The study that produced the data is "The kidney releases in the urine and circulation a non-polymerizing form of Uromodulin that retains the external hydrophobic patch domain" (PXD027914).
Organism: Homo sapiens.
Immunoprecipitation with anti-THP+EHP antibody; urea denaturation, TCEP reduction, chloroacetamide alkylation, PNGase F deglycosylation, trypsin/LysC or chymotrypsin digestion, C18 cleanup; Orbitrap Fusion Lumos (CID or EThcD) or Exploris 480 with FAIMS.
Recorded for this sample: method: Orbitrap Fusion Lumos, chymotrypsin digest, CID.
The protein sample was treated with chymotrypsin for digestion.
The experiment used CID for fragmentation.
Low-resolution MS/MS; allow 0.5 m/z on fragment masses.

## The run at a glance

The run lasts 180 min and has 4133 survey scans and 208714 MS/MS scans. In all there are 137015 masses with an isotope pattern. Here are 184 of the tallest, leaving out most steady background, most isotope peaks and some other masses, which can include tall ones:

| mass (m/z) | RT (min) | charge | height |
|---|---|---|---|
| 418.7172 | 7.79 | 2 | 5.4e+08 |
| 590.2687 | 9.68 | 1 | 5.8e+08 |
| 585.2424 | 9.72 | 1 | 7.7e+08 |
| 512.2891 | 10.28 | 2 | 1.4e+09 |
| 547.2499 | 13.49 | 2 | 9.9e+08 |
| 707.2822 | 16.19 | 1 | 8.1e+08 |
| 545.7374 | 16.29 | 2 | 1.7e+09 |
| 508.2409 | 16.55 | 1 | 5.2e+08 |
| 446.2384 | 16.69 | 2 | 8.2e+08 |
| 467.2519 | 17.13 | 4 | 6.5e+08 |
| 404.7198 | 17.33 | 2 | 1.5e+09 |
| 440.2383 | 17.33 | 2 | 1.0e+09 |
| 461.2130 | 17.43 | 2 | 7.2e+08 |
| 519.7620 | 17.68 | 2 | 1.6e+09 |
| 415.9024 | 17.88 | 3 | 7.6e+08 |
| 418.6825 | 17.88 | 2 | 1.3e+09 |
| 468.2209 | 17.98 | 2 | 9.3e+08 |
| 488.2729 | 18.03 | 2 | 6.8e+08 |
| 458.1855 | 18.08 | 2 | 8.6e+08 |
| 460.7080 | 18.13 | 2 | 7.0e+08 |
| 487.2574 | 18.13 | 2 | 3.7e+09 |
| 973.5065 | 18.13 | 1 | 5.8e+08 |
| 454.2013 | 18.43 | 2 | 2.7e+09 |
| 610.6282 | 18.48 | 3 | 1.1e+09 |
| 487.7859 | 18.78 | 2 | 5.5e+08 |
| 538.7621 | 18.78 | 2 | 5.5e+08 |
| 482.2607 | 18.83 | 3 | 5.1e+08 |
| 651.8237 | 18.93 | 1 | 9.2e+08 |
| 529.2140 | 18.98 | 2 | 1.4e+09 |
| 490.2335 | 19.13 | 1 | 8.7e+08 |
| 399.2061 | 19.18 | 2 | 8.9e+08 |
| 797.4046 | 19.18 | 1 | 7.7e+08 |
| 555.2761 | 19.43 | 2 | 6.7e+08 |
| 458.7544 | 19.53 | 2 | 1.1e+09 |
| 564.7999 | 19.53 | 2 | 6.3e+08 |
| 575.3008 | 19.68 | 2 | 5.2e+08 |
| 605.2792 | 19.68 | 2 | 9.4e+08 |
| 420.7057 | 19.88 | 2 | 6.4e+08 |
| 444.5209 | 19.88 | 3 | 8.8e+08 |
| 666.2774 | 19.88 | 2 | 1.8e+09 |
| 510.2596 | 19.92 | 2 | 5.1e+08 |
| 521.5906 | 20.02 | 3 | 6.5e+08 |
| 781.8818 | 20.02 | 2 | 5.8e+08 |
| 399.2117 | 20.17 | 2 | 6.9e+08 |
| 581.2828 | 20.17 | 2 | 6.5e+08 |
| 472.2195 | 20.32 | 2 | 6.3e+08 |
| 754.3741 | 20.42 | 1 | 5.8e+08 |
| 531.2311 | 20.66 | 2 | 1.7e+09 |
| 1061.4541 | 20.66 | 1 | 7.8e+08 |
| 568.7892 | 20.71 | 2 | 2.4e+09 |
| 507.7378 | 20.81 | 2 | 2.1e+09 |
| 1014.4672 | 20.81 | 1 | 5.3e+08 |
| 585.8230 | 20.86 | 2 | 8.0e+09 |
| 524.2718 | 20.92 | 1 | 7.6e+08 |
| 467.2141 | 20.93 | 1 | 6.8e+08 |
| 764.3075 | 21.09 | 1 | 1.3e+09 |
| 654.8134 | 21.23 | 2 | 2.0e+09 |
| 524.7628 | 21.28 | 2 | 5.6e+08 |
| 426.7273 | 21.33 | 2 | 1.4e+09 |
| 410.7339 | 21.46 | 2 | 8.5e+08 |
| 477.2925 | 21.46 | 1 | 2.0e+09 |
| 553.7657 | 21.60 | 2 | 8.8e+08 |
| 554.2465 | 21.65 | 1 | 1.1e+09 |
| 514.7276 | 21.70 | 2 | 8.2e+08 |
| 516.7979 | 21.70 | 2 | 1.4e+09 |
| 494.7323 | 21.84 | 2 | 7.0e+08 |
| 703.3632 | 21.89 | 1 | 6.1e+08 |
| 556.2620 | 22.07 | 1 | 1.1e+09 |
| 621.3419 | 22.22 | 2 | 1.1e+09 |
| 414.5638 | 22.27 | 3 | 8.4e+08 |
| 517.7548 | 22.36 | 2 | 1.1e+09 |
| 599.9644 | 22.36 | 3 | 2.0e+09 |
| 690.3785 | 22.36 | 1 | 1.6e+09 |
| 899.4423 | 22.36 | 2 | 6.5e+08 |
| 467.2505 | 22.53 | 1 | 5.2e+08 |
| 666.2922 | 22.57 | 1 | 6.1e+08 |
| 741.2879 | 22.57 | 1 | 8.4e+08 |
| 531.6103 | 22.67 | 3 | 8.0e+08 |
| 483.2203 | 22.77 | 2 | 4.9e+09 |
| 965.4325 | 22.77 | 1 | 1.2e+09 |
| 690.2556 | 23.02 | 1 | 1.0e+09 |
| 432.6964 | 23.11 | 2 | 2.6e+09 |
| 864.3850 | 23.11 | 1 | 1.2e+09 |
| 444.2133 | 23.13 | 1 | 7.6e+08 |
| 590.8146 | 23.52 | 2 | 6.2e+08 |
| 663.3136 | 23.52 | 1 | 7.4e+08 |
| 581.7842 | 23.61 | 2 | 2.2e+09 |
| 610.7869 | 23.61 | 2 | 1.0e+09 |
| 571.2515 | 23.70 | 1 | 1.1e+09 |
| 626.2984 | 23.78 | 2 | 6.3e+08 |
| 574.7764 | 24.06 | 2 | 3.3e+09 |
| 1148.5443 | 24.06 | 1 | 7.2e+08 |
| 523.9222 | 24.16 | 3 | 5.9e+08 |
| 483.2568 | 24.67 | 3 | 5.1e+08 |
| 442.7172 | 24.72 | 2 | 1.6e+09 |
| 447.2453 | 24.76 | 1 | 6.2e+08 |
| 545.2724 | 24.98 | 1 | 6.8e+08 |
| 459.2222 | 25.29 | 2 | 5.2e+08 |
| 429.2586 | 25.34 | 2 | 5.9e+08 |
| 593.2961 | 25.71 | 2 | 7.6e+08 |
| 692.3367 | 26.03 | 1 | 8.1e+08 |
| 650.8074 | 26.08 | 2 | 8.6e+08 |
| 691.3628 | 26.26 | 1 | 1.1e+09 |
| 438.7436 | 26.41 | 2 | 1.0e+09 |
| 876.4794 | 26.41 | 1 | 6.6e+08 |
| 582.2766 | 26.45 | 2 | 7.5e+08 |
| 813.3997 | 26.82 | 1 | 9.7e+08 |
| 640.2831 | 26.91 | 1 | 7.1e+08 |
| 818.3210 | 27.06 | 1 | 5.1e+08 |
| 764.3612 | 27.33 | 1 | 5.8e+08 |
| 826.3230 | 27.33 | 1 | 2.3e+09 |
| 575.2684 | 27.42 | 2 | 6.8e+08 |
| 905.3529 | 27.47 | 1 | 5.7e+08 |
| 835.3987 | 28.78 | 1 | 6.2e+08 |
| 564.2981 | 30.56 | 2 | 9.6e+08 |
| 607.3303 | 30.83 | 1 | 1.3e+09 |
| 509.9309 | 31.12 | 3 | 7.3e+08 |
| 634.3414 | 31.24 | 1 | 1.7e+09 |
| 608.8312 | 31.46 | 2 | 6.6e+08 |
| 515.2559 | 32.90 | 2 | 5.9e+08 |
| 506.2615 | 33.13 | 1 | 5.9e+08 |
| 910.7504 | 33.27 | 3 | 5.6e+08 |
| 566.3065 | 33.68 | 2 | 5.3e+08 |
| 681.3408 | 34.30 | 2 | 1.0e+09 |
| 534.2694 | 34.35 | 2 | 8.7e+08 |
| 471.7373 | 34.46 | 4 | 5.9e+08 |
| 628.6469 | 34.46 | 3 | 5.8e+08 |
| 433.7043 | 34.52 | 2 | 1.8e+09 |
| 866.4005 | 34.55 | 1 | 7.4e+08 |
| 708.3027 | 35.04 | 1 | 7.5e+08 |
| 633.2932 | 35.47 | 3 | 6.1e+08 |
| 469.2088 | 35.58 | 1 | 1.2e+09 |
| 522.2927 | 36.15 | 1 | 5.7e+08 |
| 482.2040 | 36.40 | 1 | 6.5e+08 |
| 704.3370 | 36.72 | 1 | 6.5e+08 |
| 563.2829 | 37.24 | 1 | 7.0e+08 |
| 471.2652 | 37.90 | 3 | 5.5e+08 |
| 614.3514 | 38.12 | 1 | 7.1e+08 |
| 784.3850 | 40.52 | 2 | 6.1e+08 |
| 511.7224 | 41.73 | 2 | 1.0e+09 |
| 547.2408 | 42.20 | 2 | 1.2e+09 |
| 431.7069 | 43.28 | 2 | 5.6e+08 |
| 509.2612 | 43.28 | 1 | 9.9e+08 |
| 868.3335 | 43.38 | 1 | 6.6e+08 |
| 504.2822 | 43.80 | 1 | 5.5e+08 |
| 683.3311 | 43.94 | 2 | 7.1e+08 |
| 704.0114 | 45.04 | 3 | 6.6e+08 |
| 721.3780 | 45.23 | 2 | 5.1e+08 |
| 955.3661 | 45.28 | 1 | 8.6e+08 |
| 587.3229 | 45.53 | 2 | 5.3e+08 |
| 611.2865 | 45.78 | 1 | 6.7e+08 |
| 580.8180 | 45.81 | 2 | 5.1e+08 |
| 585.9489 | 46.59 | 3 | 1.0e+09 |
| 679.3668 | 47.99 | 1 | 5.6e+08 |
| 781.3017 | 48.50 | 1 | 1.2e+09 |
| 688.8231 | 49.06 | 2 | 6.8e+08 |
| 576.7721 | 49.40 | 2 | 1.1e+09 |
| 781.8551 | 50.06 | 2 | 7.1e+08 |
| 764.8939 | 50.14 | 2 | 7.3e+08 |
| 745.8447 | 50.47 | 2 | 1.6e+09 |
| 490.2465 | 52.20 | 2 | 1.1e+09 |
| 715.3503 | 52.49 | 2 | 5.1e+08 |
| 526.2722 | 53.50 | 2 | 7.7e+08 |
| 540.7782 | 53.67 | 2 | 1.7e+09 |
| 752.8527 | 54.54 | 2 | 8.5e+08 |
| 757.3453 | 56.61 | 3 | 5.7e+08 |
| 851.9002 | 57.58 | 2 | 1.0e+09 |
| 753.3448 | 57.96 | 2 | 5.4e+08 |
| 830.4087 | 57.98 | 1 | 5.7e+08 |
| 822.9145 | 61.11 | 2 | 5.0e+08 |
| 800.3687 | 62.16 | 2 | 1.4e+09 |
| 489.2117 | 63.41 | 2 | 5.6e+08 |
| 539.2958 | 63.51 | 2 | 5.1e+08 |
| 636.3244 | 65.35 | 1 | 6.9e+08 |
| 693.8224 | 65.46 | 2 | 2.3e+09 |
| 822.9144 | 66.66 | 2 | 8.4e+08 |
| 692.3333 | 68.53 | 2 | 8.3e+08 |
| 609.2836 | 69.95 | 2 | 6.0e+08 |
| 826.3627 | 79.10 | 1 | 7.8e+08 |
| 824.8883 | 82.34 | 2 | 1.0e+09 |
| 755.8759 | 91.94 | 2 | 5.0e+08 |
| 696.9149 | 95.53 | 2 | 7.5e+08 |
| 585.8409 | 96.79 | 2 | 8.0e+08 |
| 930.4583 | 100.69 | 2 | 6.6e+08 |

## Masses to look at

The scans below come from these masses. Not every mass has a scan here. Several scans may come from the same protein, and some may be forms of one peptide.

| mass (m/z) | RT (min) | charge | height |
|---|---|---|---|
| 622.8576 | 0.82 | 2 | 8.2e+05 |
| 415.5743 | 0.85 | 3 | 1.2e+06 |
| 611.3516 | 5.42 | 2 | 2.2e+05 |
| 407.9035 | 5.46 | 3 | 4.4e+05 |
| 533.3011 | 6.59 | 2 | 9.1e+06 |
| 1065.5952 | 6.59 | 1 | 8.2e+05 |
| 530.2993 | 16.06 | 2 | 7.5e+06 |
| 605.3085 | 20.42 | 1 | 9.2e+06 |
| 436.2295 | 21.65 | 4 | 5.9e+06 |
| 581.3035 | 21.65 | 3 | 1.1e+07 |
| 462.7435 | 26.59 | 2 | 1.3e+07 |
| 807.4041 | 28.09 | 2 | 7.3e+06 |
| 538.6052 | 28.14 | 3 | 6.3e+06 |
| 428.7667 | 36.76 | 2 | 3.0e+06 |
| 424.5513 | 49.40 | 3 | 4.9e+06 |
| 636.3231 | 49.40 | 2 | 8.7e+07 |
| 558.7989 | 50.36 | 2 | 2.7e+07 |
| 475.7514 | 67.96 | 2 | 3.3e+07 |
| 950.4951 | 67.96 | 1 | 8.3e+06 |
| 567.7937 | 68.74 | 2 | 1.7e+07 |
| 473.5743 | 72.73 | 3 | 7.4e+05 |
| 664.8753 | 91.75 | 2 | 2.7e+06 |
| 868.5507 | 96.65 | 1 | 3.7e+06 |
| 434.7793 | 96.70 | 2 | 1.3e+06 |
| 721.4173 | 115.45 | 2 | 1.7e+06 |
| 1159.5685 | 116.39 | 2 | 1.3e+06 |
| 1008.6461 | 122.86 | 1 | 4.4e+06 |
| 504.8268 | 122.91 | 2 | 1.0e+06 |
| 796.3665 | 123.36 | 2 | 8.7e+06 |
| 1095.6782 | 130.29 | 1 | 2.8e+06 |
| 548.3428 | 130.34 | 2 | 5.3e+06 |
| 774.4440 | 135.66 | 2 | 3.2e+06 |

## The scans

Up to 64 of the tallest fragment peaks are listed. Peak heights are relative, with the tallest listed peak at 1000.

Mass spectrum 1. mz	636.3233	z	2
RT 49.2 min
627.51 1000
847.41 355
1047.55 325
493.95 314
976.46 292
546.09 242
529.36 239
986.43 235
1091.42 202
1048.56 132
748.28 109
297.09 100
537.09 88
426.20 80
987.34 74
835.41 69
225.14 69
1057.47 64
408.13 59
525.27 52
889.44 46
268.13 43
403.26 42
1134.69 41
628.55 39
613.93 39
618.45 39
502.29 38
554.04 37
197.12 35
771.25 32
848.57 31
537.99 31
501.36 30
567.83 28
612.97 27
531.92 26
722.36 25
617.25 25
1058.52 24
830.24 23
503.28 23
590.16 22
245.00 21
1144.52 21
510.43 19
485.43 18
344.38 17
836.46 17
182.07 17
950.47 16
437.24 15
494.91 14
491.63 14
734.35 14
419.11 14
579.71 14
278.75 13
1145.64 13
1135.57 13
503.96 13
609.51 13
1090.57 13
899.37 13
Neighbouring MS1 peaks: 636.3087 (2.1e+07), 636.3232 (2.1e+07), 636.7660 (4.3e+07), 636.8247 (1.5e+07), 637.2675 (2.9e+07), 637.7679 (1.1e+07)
What each peak is:
mz,ion
722.36,y6
835.41,y7
1047.55,y9
1134.69,y10
567.83,y10(2+)
225.14,b2
734.35,b7
197.12,a2
627.51,prec-H2O(2+)
836.46,y7 M+1
1048.56,y9 M+1
1135.57,y10 M+1
Candidate peptides:
* HSPDLAIRDTF | confident
Source protein: Plasma protease C1 inhibitor (SERPING1, P05155)

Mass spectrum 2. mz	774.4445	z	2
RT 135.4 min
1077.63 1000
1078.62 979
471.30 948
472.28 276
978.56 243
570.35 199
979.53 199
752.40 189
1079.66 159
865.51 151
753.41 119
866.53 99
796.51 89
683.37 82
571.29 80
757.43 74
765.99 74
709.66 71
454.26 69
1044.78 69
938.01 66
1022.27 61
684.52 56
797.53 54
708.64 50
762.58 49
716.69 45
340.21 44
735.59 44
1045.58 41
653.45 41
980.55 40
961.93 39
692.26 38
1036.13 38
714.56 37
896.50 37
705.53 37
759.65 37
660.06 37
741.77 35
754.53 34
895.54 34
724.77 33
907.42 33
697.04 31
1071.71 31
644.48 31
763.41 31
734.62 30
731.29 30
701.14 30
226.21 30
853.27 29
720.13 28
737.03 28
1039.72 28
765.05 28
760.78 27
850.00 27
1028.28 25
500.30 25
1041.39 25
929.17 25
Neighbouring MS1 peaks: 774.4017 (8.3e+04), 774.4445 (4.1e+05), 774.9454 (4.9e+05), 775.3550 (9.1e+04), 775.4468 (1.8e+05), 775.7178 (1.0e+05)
What each peak is:
mz,ion
471.30,y4
570.35,y5
683.37,y6
796.51,y7
895.54,y8
340.21,b3
752.40,b7
865.51,b8
978.56,b9
1077.63,b10
454.26,y4-NH3
472.28,y4 M+1
571.29,y5 M+1
753.41,b7 M+1
797.53,y7 M+1
866.53,b8 M+1
Candidate peptides:
* SHN[Deamidated]LSLVILVPQNL | probable
Source protein: Plasma protease C1 inhibitor (SERPING1, P05155)

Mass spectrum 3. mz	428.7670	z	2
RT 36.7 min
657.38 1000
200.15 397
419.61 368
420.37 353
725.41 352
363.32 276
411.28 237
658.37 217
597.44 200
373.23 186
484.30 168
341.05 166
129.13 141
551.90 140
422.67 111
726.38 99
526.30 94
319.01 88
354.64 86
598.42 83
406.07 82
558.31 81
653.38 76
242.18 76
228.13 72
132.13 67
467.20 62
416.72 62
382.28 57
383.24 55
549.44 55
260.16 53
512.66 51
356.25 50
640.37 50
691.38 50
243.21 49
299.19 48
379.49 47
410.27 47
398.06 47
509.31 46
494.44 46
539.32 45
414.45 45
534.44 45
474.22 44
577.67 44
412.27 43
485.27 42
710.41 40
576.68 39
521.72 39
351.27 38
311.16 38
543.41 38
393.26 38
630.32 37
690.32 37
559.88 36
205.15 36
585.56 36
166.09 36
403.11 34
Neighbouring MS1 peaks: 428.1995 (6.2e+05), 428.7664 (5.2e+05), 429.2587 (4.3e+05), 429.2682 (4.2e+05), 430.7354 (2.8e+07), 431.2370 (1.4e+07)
What each peak is:
mz,ion
132.13,y1
260.16,y2
373.23,y3
558.31,y5
657.38,y6
200.15,b2
299.19,b3
484.30,b5
597.44,b6
725.41,b7
363.32,b7(2+)
242.18,y2-H2O
640.37,y6-NH3
467.20,b5-NH3
419.61,prec-H2O(2+)
485.27,b5 M+1
598.42,b6 M+1
658.37,y6 M+1
726.38,b7 M+1
Candidate peptides:
* AKVGQLQL | confident
Source protein: Plasma protease C1 inhibitor (SERPING1, P05155)

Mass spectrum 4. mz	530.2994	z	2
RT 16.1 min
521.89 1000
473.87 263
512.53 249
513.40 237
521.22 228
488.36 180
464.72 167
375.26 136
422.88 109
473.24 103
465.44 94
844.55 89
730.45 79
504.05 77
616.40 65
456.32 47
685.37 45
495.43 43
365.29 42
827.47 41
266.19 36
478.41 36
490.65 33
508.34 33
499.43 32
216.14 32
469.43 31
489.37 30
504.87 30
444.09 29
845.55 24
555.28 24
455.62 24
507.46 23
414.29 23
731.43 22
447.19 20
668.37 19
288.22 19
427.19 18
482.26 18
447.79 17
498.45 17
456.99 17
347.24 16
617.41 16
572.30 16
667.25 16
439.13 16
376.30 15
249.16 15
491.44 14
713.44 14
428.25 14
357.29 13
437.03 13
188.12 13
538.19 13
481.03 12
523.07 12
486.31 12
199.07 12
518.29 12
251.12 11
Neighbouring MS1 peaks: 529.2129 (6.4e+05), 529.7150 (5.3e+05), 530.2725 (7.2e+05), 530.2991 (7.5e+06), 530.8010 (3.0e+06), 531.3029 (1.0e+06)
What each peak is:
mz,ion
375.26,y3
488.36,y4
616.40,y5
730.45,y6
844.55,y7
422.88,y7(2+)
473.24,y8(2+)
216.14,b2
444.09,b4
685.37,b6
827.47,y7-NH3
555.28,b5-NH3
521.22,prec-H2O(2+)
376.30,y3 M+1
489.37,y4 M+1
617.41,y5 M+1
731.43,y6 M+1
845.55,y7 M+1
Candidate peptides:
* NTNNKISRL | confident
Source protein: Plasma protease C1 inhibitor (SERPING1, P05155)

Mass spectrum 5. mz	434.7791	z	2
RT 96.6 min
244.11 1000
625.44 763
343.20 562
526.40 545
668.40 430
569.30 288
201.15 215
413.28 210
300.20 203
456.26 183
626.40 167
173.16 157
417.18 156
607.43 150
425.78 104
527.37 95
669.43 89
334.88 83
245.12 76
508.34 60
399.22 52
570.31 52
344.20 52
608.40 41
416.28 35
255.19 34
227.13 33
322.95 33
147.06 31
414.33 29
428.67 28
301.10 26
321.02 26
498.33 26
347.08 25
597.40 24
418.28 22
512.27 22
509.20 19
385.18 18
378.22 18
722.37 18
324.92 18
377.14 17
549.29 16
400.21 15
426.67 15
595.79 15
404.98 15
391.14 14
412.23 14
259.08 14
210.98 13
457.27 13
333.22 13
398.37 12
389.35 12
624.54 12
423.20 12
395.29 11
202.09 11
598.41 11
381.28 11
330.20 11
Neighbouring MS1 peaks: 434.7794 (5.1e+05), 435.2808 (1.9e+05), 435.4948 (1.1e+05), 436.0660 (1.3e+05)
What each peak is:
mz,ion
147.06,y1
244.11,y2
343.20,y3
456.26,y4
569.30,y5
668.40,y6
201.15,b2
300.20,b3
413.28,b4
526.40,b5
625.44,b6
227.13,y2-NH3
508.34,b5-H2O
607.43,b6-H2O
173.16,a2
498.33,a5
597.40,a6
425.78,prec-H2O(2+)
414.33,b4 M+1
457.27,y4 M+1
509.20,b5-H2O M+1
527.37,b5 M+1
570.31,y5 M+1
608.40,b6-H2O M+1
626.40,b6 M+1
669.43,y6 M+1
Candidate peptides:
* SLVILVPQ | confident
Source protein: Plasma protease C1 inhibitor (SERPING1, P05155)

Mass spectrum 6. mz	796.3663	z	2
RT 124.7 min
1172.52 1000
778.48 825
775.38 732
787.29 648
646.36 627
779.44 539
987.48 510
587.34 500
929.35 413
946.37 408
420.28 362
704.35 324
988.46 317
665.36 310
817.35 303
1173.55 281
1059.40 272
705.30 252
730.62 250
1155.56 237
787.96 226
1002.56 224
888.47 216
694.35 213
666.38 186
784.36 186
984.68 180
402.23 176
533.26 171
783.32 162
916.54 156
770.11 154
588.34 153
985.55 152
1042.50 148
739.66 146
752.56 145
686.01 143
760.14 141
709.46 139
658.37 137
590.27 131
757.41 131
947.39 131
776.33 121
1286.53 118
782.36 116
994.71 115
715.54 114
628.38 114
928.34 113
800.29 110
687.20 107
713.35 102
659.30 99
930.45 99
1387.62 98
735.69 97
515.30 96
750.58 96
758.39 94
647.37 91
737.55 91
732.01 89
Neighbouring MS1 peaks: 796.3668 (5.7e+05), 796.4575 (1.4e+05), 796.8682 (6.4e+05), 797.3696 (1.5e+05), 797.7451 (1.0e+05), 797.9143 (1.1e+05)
What each peak is:
mz,ion
420.28,y3
533.26,y4
646.36,y5
775.38,y6
888.47,y7
1002.56,y8
590.27,b6
704.35,b7
817.35,b8
946.37,b9
1059.40,b10
1172.52,b11
1286.53,b12
1387.62,b13
515.30,y4-H2O
628.38,y5-H2O
757.41,y6-H2O
800.29,b8-NH3
928.34,b9-H2O
929.35,b9-NH3
1042.50,b10-NH3
1155.56,b11-NH3
787.29,prec-H2O(2+)
647.37,y5 M+1
776.33,y6 M+1
930.45,b9-NH3 M+1
947.39,b9 M+1
1173.55,b11 M+1
Candidate peptides:
* SNN[Deamidated]SDANLELINTW | possible
* SN[Deamidated]NSDANLELINTW | possible
The fragments leave the site open.
Source protein: Plasma protease C1 inhibitor (SERPING1, P05155)

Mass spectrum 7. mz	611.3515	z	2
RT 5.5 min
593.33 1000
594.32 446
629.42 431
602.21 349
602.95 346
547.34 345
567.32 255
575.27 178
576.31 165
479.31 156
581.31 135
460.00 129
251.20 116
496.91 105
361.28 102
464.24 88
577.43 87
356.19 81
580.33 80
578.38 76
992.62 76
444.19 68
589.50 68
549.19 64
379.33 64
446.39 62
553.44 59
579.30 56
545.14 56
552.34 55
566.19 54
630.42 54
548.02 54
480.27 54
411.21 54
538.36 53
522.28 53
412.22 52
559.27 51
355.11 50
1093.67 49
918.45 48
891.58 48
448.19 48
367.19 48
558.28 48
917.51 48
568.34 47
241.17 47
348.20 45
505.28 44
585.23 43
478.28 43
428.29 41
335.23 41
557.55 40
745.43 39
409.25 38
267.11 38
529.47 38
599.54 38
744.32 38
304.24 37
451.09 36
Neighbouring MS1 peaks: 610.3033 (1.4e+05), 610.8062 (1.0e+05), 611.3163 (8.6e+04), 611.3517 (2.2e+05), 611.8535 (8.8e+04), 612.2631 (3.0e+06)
What each peak is:
mz,ion
629.42,y5
744.32,y6
891.58,y7
992.62,y8
496.91,y8(2+)
1093.67,y9
547.34,y9(2+)
478.28,b4
593.33,b5
575.27,b5-H2O
602.21,prec-H2O(2+)
594.32,b5 M+1
630.42,y5 M+1
Candidate peptides:
* KTTFDPKKTR | confident
Source protein: Plasma protease C1 inhibitor (SERPING1, P05155)

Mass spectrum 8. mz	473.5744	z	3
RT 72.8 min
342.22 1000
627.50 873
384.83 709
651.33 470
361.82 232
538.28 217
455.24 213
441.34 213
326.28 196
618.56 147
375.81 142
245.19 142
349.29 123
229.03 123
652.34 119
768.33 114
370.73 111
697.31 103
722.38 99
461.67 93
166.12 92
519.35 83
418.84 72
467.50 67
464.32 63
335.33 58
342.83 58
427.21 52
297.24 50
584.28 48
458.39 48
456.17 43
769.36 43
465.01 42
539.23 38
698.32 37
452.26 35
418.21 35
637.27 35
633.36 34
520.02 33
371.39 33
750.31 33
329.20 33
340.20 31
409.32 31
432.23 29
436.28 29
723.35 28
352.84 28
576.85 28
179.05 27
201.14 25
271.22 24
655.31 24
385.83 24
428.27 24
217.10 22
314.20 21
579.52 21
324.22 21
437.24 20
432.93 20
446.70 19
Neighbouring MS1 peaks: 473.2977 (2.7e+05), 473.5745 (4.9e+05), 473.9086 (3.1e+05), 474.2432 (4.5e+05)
What each peak is:
mz,ion
166.12,y1
538.28,y4
651.33,y5
326.28,y5(2+)
722.38,y6
361.82,y6(2+)
584.28,b5
697.31,b6
349.29,b6(2+)
768.33,b7
384.83,b7(2+)
441.34,b8(2+)
519.35,b9(2+)
576.85,b10(2+)
627.50,b11(2+)
633.36,y5-H2O
750.31,b7-H2O
375.81,b7-H2O(2+)
539.23,y4 M+1
652.34,y5 M+1
698.32,b6 M+1
723.35,y6 M+1
769.36,b7 M+1
Candidate peptides:
* FHSPDLAIRDTF | confident
Source protein: Plasma protease C1 inhibitor (SERPING1, P05155)

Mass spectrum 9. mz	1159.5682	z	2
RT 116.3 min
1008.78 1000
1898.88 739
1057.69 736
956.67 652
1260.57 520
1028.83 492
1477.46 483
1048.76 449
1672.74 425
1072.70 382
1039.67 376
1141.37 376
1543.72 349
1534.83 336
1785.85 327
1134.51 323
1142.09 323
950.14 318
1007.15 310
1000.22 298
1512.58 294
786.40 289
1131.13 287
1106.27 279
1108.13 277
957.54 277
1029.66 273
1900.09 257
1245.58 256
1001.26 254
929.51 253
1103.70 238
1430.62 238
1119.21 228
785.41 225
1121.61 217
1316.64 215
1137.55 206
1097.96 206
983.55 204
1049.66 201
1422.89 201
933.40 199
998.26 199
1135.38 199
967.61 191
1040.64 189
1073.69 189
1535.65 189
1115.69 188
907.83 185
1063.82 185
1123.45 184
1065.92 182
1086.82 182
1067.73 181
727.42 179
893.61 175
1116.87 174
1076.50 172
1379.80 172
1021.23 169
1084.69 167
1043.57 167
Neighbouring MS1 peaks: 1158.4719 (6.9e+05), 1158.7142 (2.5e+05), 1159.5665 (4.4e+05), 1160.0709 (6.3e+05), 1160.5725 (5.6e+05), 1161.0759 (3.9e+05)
What each peak is:
mz,ion
1028.83,y18(2+)
1072.70,y19(2+)
727.42,b7
929.51,b9
1043.57,b10
1245.58,b12
1316.64,b13
1430.62,b14
1543.72,b15
1672.74,b16
1785.85,b17
1898.88,b18
950.14,b18(2+)
1007.15,b19(2+)
1057.69,b20(2+)
786.40,a8
Candidate peptides:
* SSSPRVLSN[Deamidated]NSDANLELINTW | likely
* SSSPRVLSNN[Deamidated]SDANLELINTW | unlikely
The fragments leave the site open.
Source protein: Plasma protease C1 inhibitor (SERPING1, P05155)

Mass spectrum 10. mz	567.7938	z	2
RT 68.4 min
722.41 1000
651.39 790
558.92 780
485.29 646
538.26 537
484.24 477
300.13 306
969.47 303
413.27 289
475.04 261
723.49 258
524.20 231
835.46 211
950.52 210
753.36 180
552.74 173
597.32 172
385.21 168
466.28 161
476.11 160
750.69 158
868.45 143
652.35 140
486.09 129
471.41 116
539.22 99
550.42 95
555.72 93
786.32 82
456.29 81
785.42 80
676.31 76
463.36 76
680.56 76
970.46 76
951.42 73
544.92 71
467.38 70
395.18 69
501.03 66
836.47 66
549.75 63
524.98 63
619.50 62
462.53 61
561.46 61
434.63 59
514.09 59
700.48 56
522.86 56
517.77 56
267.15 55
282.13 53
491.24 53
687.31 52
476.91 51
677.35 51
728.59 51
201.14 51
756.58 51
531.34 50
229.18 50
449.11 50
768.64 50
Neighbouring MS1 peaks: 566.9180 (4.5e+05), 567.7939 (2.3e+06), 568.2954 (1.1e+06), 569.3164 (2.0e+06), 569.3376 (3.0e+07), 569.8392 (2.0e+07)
Compared with scan 1, the neutral mass is about 137.06 Da lighter. Shared peaks include scan 1's y6 and y7. Shifted by that mass: scan 1's b7 to 597.32 (b6 here).
What each peak is:
mz,ion
267.15,y2
538.26,y4
651.39,y5
722.41,y6
835.46,y7
950.52,y8
524.20,y9(2+)
300.13,b3
413.27,b4
484.24,b5
597.32,b6
753.36,b7
868.45,b8
969.47,b9
485.29,b9(2+)
282.13,b3-H2O
395.18,b4-H2O
466.28,b5-H2O
385.21,a4
456.29,a5
558.92,prec-H2O(2+)
539.22,y4 M+1
652.35,y5 M+1
723.49,y6 M+1
836.47,y7 M+1
970.46,b9 M+1
Candidate peptides:
* SPDLAIRDTF | confident
Source protein: Plasma protease C1 inhibitor (SERPING1, P05155)

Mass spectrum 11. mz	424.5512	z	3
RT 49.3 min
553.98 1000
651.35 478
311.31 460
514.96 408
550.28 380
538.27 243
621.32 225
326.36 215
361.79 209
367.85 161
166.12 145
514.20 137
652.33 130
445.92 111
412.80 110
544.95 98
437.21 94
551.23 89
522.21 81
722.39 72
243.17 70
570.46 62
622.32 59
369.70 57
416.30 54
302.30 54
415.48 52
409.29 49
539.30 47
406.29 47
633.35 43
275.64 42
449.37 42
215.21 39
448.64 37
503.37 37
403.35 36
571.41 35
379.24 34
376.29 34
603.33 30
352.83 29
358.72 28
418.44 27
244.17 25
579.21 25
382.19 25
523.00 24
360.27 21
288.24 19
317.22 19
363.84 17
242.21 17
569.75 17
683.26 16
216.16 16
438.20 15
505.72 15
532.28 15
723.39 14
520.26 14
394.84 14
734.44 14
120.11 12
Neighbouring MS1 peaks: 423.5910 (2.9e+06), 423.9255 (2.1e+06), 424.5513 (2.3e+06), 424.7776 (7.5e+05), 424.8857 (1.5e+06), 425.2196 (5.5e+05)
Relative to scan 10, the neutral mass is about 137.06 Da heavier. Recurring here: scan 10's y4, y5 and y6. Moved by the same mass, divided by the ion's charge: that scan's b3 to 437.21 (b4 here), b4 to 550.28 (b5 here), b5 to 621.32 (b6 here), b6 to 734.44 (b7 here), b9(2+) to 553.98 (b10(2+) here).
What each peak is:
mz,ion
166.12,y1
382.19,y3
538.27,y4
651.35,y5
326.36,y5(2+)
722.39,y6
361.79,y6(2+)
437.21,b4
550.28,b5
275.64,b5(2+)
621.32,b6
311.31,b6(2+)
734.44,b7
367.85,b7(2+)
445.92,b8(2+)
503.37,b9(2+)
553.98,b10(2+)
633.35,y5-H2O
603.33,b6-H2O
544.95,b10-H2O(2+)
438.20,b4 M+1
539.30,y4 M+1
551.23,b5 M+1
622.32,b6 M+1
652.33,y5 M+1
723.39,y6 M+1
Candidate peptides:
* HSPDLAIRDTF | confident
Source protein: Plasma protease C1 inhibitor (SERPING1, P05155)

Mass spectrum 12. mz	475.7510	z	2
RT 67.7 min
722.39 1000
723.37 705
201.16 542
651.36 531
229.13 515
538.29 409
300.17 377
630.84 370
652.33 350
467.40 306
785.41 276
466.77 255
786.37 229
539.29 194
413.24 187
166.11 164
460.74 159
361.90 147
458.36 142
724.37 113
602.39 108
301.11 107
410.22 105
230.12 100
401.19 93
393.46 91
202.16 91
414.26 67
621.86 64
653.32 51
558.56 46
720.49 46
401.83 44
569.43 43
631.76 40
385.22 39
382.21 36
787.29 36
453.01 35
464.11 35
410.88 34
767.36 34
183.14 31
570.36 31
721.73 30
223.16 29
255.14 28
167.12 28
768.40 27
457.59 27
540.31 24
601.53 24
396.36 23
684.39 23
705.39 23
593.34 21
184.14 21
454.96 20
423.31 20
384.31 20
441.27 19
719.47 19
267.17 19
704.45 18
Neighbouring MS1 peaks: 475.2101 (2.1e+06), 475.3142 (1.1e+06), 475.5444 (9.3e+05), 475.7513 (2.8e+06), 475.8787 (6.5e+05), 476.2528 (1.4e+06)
Against scan 10, this peptide measures about 184.09 Da lighter. The peaks in common include scan 10's y2, y4, y5 and y6. Moved by the same mass: scan 10's b4 to 229.13 (b2 here), b5 to 300.17 (b3 here), b6 to 413.24 (b4 here), b7 to 569.43 (b5 here), b8 to 684.39 (b6 here).
What each peak is:
mz,ion
166.11,y1
267.17,y2
382.21,y3
538.29,y4
651.36,y5
722.39,y6
361.90,y6(2+)
229.13,b2
300.17,b3
413.24,b4
569.43,b5
684.39,b6
785.41,b7
393.46,b7(2+)
704.45,y6-H2O
705.39,y6-NH3
767.36,b7-H2O
201.16,a2
385.22,a4
466.77,prec-H2O(2+)
414.26,b4 M+1
539.29,y4 M+1
Candidate peptides:
* DLAIRDTF | confident
Source protein: Plasma protease C1 inhibitor (SERPING1, P05155)

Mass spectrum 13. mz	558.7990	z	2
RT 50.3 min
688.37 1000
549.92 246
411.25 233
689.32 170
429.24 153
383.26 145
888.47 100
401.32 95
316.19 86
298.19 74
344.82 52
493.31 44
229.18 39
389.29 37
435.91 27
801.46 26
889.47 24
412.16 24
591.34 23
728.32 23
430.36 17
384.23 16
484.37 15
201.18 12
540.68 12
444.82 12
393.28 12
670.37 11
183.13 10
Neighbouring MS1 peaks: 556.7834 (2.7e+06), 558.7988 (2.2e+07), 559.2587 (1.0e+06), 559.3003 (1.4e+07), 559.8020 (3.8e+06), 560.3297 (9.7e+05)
What each peak is:
mz,ion
389.29,y3
591.34,y5
688.37,y6
344.82,y6(2+)
888.47,y8
229.18,b2
316.19,b3
429.24,b4
728.32,b7
670.37,y6-H2O
435.91,y8-H2O(2+)
298.19,b3-H2O
411.25,b4-H2O
201.18,a2
401.32,y7(2+) or a4
549.92,prec-H2O(2+)
412.16,b4-H2O M+1
430.36,b4 M+1
689.32,y6 M+1
889.47,y8 M+1
Candidate peptides:
* LDSLPSDTRL | confident
Source protein: Plasma protease C1 inhibitor (SERPING1, P05155)

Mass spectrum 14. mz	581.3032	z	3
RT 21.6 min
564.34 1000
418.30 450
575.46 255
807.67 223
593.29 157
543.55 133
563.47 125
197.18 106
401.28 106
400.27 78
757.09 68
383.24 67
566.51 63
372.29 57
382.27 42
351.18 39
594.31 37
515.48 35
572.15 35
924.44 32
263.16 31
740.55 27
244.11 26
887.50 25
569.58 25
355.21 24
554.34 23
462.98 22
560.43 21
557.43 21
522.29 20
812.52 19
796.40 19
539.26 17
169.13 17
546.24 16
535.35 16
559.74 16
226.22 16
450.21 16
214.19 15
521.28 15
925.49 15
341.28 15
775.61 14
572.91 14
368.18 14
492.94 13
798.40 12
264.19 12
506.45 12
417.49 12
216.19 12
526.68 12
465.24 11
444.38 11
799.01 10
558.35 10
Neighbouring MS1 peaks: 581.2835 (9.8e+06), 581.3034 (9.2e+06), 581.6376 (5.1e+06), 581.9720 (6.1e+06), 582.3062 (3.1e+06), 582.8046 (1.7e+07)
Compared with scan 7, this peptide measures about 520.20 Da heavier. Recurring here: that scan's b5. Moved by the same mass, divided by the ion's charge: scan 7's y8(2+) to 757.09 (y12(2+) here), y9(2+) to 807.67 (y13(2+) here).
What each peak is:
mz,ion
263.16,y2
924.44,y7
462.98,y7(2+)
757.09,y12(2+)
807.67,y13(2+)
593.29,b5
740.55,b12(2+)
515.48,b9-H2O(2+)
594.31,b5 M+1
925.49,y7 M+1
Candidate peptides:
* KTTFDPKKTRM[Oxidation]EPF | confident
Source protein: Plasma protease C1 inhibitor (SERPING1, P05155)

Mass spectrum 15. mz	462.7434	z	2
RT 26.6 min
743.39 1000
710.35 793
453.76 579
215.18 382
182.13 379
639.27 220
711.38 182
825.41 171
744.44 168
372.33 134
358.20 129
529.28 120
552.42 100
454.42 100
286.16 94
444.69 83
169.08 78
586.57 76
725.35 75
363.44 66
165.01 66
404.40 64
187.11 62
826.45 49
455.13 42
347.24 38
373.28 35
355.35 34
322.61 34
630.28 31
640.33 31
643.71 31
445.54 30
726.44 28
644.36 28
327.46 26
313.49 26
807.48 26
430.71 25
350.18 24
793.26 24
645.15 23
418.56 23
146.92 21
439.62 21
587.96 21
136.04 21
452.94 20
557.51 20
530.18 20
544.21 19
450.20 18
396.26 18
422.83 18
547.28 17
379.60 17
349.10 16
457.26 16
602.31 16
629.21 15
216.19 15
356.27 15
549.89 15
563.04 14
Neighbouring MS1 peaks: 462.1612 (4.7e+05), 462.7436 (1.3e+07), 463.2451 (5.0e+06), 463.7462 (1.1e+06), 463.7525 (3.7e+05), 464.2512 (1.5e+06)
What each peak is:
mz,ion
182.13,y1
396.26,y3
552.42,y4
639.27,y5
710.35,y6
825.41,y7
215.18,b2
286.16,b3
529.28,b5
630.28,b6
743.39,b7
372.33,b7(2+)
807.48,y7-H2O
725.35,b7-H2O
187.11,a2
453.76,prec-H2O(2+)
136.04,immonium Y
530.18,b5 M+1
640.33,y5 M+1
711.38,y6 M+1
744.44,b7 M+1
826.45,y7 M+1
Candidate peptides:
* VN[Deamidated]ASRTLY | confident
Source protein: Plasma protease C1 inhibitor (SERPING1, P05155)

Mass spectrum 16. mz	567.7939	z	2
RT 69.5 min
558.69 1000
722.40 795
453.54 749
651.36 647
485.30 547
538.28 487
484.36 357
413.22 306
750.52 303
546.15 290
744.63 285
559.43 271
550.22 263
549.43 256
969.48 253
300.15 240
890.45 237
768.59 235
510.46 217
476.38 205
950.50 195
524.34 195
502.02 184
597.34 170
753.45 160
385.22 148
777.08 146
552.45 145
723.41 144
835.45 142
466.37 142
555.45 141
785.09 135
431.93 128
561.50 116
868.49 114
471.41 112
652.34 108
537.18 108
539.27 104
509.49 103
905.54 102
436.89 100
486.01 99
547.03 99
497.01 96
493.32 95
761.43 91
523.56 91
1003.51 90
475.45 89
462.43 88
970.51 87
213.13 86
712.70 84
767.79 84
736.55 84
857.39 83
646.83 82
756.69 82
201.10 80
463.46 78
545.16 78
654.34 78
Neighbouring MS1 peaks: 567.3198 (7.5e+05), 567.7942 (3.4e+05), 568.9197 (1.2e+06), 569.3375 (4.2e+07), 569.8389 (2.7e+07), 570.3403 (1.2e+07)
Same precursor as scan 10. Shared peaks include that scan's b9, b9(2+), y4, y5, y6, y7, y8 and y9(2+).
What each peak is:
mz,ion
538.28,y4
651.36,y5
722.40,y6
835.45,y7
950.50,y8
524.34,y9(2+)
300.15,b3
413.22,b4
484.36,b5
597.34,b6
753.45,b7
868.49,b8
969.48,b9
485.30,b9(2+)
385.22,a4
558.69,prec-H2O(2+)
539.27,y4 M+1
652.34,y5 M+1
723.41,y6 M+1
970.51,b9 M+1
Candidate peptides:
* SPDLAIRDTF | confident
Source protein: Plasma protease C1 inhibitor (SERPING1, P05155)

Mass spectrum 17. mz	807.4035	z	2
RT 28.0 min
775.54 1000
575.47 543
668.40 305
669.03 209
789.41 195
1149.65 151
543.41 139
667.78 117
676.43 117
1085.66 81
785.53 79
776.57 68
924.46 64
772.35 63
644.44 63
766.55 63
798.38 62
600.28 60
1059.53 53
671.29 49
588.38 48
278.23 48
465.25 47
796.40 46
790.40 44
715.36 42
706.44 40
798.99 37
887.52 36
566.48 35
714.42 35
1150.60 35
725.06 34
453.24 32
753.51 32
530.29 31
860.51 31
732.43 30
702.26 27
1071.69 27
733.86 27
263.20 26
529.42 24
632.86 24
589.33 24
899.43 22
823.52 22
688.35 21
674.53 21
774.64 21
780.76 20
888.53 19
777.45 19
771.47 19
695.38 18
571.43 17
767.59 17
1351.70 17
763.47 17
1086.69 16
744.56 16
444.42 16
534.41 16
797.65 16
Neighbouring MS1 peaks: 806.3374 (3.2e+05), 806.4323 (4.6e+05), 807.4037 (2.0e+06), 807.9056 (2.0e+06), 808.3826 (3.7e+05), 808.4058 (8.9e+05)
Relative to scan 14, this peptide measures about 128.10 Da lighter. Shared peaks include scan 14's y2 and y7. Moved by the same mass, divided by the ion's charge: scan 14's b5 to 465.25 (b4 here), b12(2+) to 676.43 (b11(2+) here).
What each peak is:
mz,ion
263.20,y2
695.38,y5
796.40,y6
924.46,y7
1149.65,y9
575.47,y9(2+)
632.86,y10(2+)
706.44,y11(2+)
465.25,b4
1351.70,b11
676.43,b11(2+)
667.78,b11-H2O(2+) or b11-NH3(2+)
798.38,prec-H2O(2+)
1150.60,y9 M+1
Candidate peptides:
* TTFDPKKTRM[Oxidation]EPF | confident
Source protein: Plasma protease C1 inhibitor (SERPING1, P05155)

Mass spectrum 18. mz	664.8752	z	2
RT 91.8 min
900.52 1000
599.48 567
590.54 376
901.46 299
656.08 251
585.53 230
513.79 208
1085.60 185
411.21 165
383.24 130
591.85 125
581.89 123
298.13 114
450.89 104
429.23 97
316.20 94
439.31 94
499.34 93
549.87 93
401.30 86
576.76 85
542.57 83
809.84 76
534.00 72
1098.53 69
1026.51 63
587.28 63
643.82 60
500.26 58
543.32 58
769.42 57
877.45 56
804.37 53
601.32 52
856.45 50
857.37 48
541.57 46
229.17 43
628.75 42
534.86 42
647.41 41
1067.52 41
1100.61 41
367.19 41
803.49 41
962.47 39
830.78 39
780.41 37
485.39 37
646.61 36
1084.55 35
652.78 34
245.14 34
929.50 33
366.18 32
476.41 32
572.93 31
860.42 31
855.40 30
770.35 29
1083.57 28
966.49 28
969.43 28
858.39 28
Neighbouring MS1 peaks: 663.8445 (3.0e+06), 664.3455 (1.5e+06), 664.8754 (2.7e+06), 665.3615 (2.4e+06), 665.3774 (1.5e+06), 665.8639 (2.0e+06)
Against scan 13, this peptide measures about 212.15 Da heavier. Shared peaks include scan 13's b2, b3 and b4. Shifted by that mass, divided by the ion's charge: scan 13's y3 to 601.32 (y5 here), y5 to 803.49 (y7 here), y6 to 900.52 (y8 here), y6(2+) to 450.89 (y8(2+) here), y8 to 1100.61 (y10 here).
What each peak is:
mz,ion
601.32,y5
803.49,y7
900.52,y8
450.89,y8(2+)
1100.61,y10
229.17,b2
316.20,b3
429.23,b4
1098.53,b10
549.87,b10(2+)
1083.57,y10-NH3
298.13,b3-H2O
411.21,b4-H2O
590.54,b11-H2O(2+)
401.30,a4
599.48,b11(2+) or y11-H2O(2+)
656.08,prec-H2O(2+)
901.46,y8 M+1
Candidate peptides:
* LDSLPSDTRLVL | confident
Source protein: Plasma protease C1 inhibitor (SERPING1, P05155)

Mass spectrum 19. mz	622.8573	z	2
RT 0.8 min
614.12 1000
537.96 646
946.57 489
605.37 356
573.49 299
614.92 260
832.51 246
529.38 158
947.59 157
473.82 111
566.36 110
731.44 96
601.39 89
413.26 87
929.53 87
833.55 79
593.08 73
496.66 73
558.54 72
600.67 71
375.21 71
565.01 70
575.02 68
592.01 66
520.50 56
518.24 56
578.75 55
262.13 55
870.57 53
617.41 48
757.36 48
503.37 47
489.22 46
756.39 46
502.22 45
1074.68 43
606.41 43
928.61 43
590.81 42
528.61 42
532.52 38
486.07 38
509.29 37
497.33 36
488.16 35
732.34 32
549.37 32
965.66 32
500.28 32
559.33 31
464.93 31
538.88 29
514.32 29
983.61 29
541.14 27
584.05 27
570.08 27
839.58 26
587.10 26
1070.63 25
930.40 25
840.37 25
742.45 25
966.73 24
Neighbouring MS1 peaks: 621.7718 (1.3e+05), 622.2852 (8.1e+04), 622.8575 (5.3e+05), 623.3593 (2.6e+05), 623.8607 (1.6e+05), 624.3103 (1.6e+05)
What each peak is:
mz,ion
262.13,y2
375.21,y3
503.37,y4
617.41,y5
731.44,y6
832.51,y7
946.57,y8
473.82,y8(2+)
1074.68,y9
537.96,y9(2+)
573.49,y10(2+)
413.26,b4
514.32,b5
742.45,b7
870.57,b8
983.61,b9
1070.63,b10
928.61,y8-H2O
929.53,y8-NH3
497.33,b5-NH3
965.66,b9-H2O
614.12,prec-H2O(2+)
732.34,y6 M+1
833.55,y7 M+1
930.40,y8-NH3 M+1
947.59,y8 M+1
966.73,b9-H2O M+1
Candidate peptides:
* VAKNTNNKISR | confident
Source protein: Plasma protease C1 inhibitor (SERPING1, P05155)

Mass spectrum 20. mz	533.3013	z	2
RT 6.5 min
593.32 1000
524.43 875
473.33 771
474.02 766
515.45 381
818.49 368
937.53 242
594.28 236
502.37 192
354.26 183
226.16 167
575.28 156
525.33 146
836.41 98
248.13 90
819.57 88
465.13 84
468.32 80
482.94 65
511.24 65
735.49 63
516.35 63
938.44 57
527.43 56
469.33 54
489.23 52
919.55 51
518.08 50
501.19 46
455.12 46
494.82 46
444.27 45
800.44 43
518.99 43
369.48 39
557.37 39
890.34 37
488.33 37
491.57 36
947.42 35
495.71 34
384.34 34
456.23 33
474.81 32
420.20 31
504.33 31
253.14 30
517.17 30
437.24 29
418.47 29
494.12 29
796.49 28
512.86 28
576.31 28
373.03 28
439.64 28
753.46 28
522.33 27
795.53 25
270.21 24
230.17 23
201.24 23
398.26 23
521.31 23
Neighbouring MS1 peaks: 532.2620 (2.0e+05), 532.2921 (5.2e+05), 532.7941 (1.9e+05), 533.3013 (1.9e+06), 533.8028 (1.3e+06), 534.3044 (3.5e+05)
Compared with scan 7, the neutral mass is about 156.10 Da lighter. The peaks in common include scan 7's b5. Shifted by that mass: that scan's y5 to 473.33 (y4 here), y7 to 735.49 (y6 here), y8 to 836.41 (y7 here), y9 to 937.53 (y8 here).
What each peak is:
mz,ion
248.13,y2
473.33,y4
735.49,y6
836.41,y7
937.53,y8
593.32,b5
818.49,b7
474.02,b8(2+)
919.55,y8-H2O
575.28,b5-H2O
800.44,b7-H2O
524.43,prec-H2O(2+)
594.28,b5 M+1
819.57,b7 M+1
938.44,y8 M+1
Candidate peptides:
* KTTFDPKKT | confident
Source protein: Plasma protease C1 inhibitor (SERPING1, P05155)

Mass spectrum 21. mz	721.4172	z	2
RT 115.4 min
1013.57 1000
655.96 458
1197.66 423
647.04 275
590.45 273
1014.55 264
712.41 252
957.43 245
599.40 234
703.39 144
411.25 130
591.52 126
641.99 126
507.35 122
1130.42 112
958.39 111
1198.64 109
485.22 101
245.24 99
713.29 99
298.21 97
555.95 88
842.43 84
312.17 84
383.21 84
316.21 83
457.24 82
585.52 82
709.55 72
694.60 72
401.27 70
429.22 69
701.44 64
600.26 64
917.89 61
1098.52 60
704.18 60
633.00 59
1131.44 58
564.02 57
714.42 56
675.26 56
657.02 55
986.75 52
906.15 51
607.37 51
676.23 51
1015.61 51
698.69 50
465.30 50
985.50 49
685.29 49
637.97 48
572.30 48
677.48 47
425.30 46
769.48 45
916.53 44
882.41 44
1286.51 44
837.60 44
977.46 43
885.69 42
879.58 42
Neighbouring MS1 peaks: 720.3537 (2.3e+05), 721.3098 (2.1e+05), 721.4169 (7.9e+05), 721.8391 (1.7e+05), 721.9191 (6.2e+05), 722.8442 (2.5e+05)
Compared with scan 18, this peptide measures about 113.08 Da heavier. Shared peaks include scan 18's b3, b4 and b10. Moved by the same mass, divided by the ion's charge: that scan's y7 to 916.53 (y8 here), y8 to 1013.57 (y9 here), y8(2+) to 507.35 (y9(2+) here).
What each peak is:
mz,ion
245.24,y2
457.24,y4
916.53,y8
1013.57,y9
507.35,y9(2+)
564.02,y10(2+)
607.37,y11(2+)
316.21,b3
429.22,b4
985.50,b9
1098.52,b10
1197.66,b11
599.40,b11(2+)
298.21,b3-H2O
411.25,b4-H2O
401.27,a4
957.43,a9
655.96,b12(2+) or y12-H2O(2+)
712.41,prec-H2O(2+)
1014.55,y9 M+1
1198.64,b11 M+1
Candidate peptides:
* LDSLPSDTRLVLL | confident
Source protein: Plasma protease C1 inhibitor (SERPING1, P05155)

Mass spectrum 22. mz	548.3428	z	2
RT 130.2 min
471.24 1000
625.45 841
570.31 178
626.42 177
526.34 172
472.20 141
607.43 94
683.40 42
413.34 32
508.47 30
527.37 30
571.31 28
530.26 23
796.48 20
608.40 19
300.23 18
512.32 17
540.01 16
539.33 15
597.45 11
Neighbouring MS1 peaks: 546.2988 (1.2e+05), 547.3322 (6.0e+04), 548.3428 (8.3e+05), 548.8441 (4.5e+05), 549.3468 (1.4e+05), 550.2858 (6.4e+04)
Against scan 5, this peptide measures about 227.13 Da heavier. The peaks in common include scan 5's b3, b4, b5 and b6. Shifted by that mass: scan 5's y2 to 471.24 (y4 here), y3 to 570.31 (y5 here), y4 to 683.40 (y6 here), y5 to 796.48 (y7 here).
What each peak is:
mz,ion
471.24,y4
570.31,y5
683.40,y6
796.48,y7
300.23,b3
413.34,b4
526.34,b5
625.45,b6
508.47,b5-H2O
607.43,b6-H2O
472.20,y4 M+1
527.37,b5 M+1
571.31,y5 M+1
626.42,b6 M+1
Candidate peptides:
* SLVILVPQNL | probable
Source protein: Plasma protease C1 inhibitor (SERPING1, P05155)

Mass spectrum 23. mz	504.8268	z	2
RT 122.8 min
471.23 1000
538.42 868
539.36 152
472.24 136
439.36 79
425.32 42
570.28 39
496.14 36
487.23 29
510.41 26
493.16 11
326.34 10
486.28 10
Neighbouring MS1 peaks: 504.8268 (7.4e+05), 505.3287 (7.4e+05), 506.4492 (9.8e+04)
Compared with scan 22, this peptide measures about 87.03 Da lighter. Shared peaks include that scan's y4 and y5. Shifted by that mass: that scan's b5 to 439.36 (b4 here), b6 to 538.42 (b5 here).
What each peak is:
mz,ion
471.23,y4
570.28,y5
439.36,b4
538.42,b5
510.41,a5
472.24,y4 M+1
539.36,b5 M+1
Candidate peptides:
* LVILVPQNL | probable
Source protein: Plasma protease C1 inhibitor (SERPING1, P05155)

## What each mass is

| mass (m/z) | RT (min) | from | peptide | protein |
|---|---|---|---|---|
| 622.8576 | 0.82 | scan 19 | VAKNTNNKISR | SERPING1 |
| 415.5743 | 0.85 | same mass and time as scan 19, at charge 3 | VAKNTNNKISR | SERPING1 |
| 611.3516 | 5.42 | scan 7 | KTTFDPKKTR | SERPING1 |
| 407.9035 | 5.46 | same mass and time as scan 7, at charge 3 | KTTFDPKKTR | SERPING1 |
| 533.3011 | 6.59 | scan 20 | KTTFDPKKT | SERPING1 |
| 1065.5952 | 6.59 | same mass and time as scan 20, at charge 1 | KTTFDPKKT | SERPING1 |
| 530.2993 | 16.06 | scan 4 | NTNNKISRL | SERPING1 |
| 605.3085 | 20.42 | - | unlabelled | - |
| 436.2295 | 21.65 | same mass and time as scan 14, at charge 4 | KTTFDPKKTRM[Oxidation]EPF | SERPING1 |
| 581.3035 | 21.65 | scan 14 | KTTFDPKKTRM[Oxidation]EPF | SERPING1 |
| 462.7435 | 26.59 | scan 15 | VN[Deamidated]ASRTLY | SERPING1 |
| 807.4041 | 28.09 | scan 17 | TTFDPKKTRM[Oxidation]EPF | SERPING1 |
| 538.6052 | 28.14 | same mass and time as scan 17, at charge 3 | TTFDPKKTRM[Oxidation]EPF | SERPING1 |
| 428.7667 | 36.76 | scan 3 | AKVGQLQL | SERPING1 |
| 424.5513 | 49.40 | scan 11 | HSPDLAIRDTF | SERPING1 |
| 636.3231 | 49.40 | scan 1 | HSPDLAIRDTF | SERPING1 |
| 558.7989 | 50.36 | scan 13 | LDSLPSDTRL | SERPING1 |
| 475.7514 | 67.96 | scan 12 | DLAIRDTF | SERPING1 |
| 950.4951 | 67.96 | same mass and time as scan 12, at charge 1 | DLAIRDTF | SERPING1 |
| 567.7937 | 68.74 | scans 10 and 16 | SPDLAIRDTF | SERPING1 |
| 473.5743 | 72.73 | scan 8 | FHSPDLAIRDTF | SERPING1 |
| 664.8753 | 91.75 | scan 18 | LDSLPSDTRLVL | SERPING1 |
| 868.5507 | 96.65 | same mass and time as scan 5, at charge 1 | SLVILVPQ | SERPING1 |
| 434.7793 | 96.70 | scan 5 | SLVILVPQ | SERPING1 |
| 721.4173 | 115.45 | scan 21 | LDSLPSDTRLVLL | SERPING1 |
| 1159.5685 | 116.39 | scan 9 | SSSPRVLSN[Deamidated]NSDANLELINTW (site uncertain) | SERPING1 |
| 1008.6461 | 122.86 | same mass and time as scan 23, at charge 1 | LVILVPQNL | SERPING1 |
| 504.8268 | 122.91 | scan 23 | LVILVPQNL | SERPING1 |
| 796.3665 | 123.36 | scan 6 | SNN[Deamidated]SDANLELINTW (site uncertain) | SERPING1 |
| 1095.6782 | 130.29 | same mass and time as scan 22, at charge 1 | SLVILVPQNL | SERPING1 |
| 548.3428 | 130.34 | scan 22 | SLVILVPQNL | SERPING1 |
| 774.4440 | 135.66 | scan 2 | SHN[Deamidated]LSLVILVPQNL | SERPING1 |

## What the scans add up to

- Scans 1, 2, 3, 4, 5, 6, 7, 8, 9, 10, 11, 12, 13, 14, 15, 16, 17, 18, 19, 20, 21, 22 and 23: 21 peptides of Plasma protease C1 inhibitor (SERPING1, P05155). These scans cover residues 225-290, 300-313 and 342-363 of its 500 residues.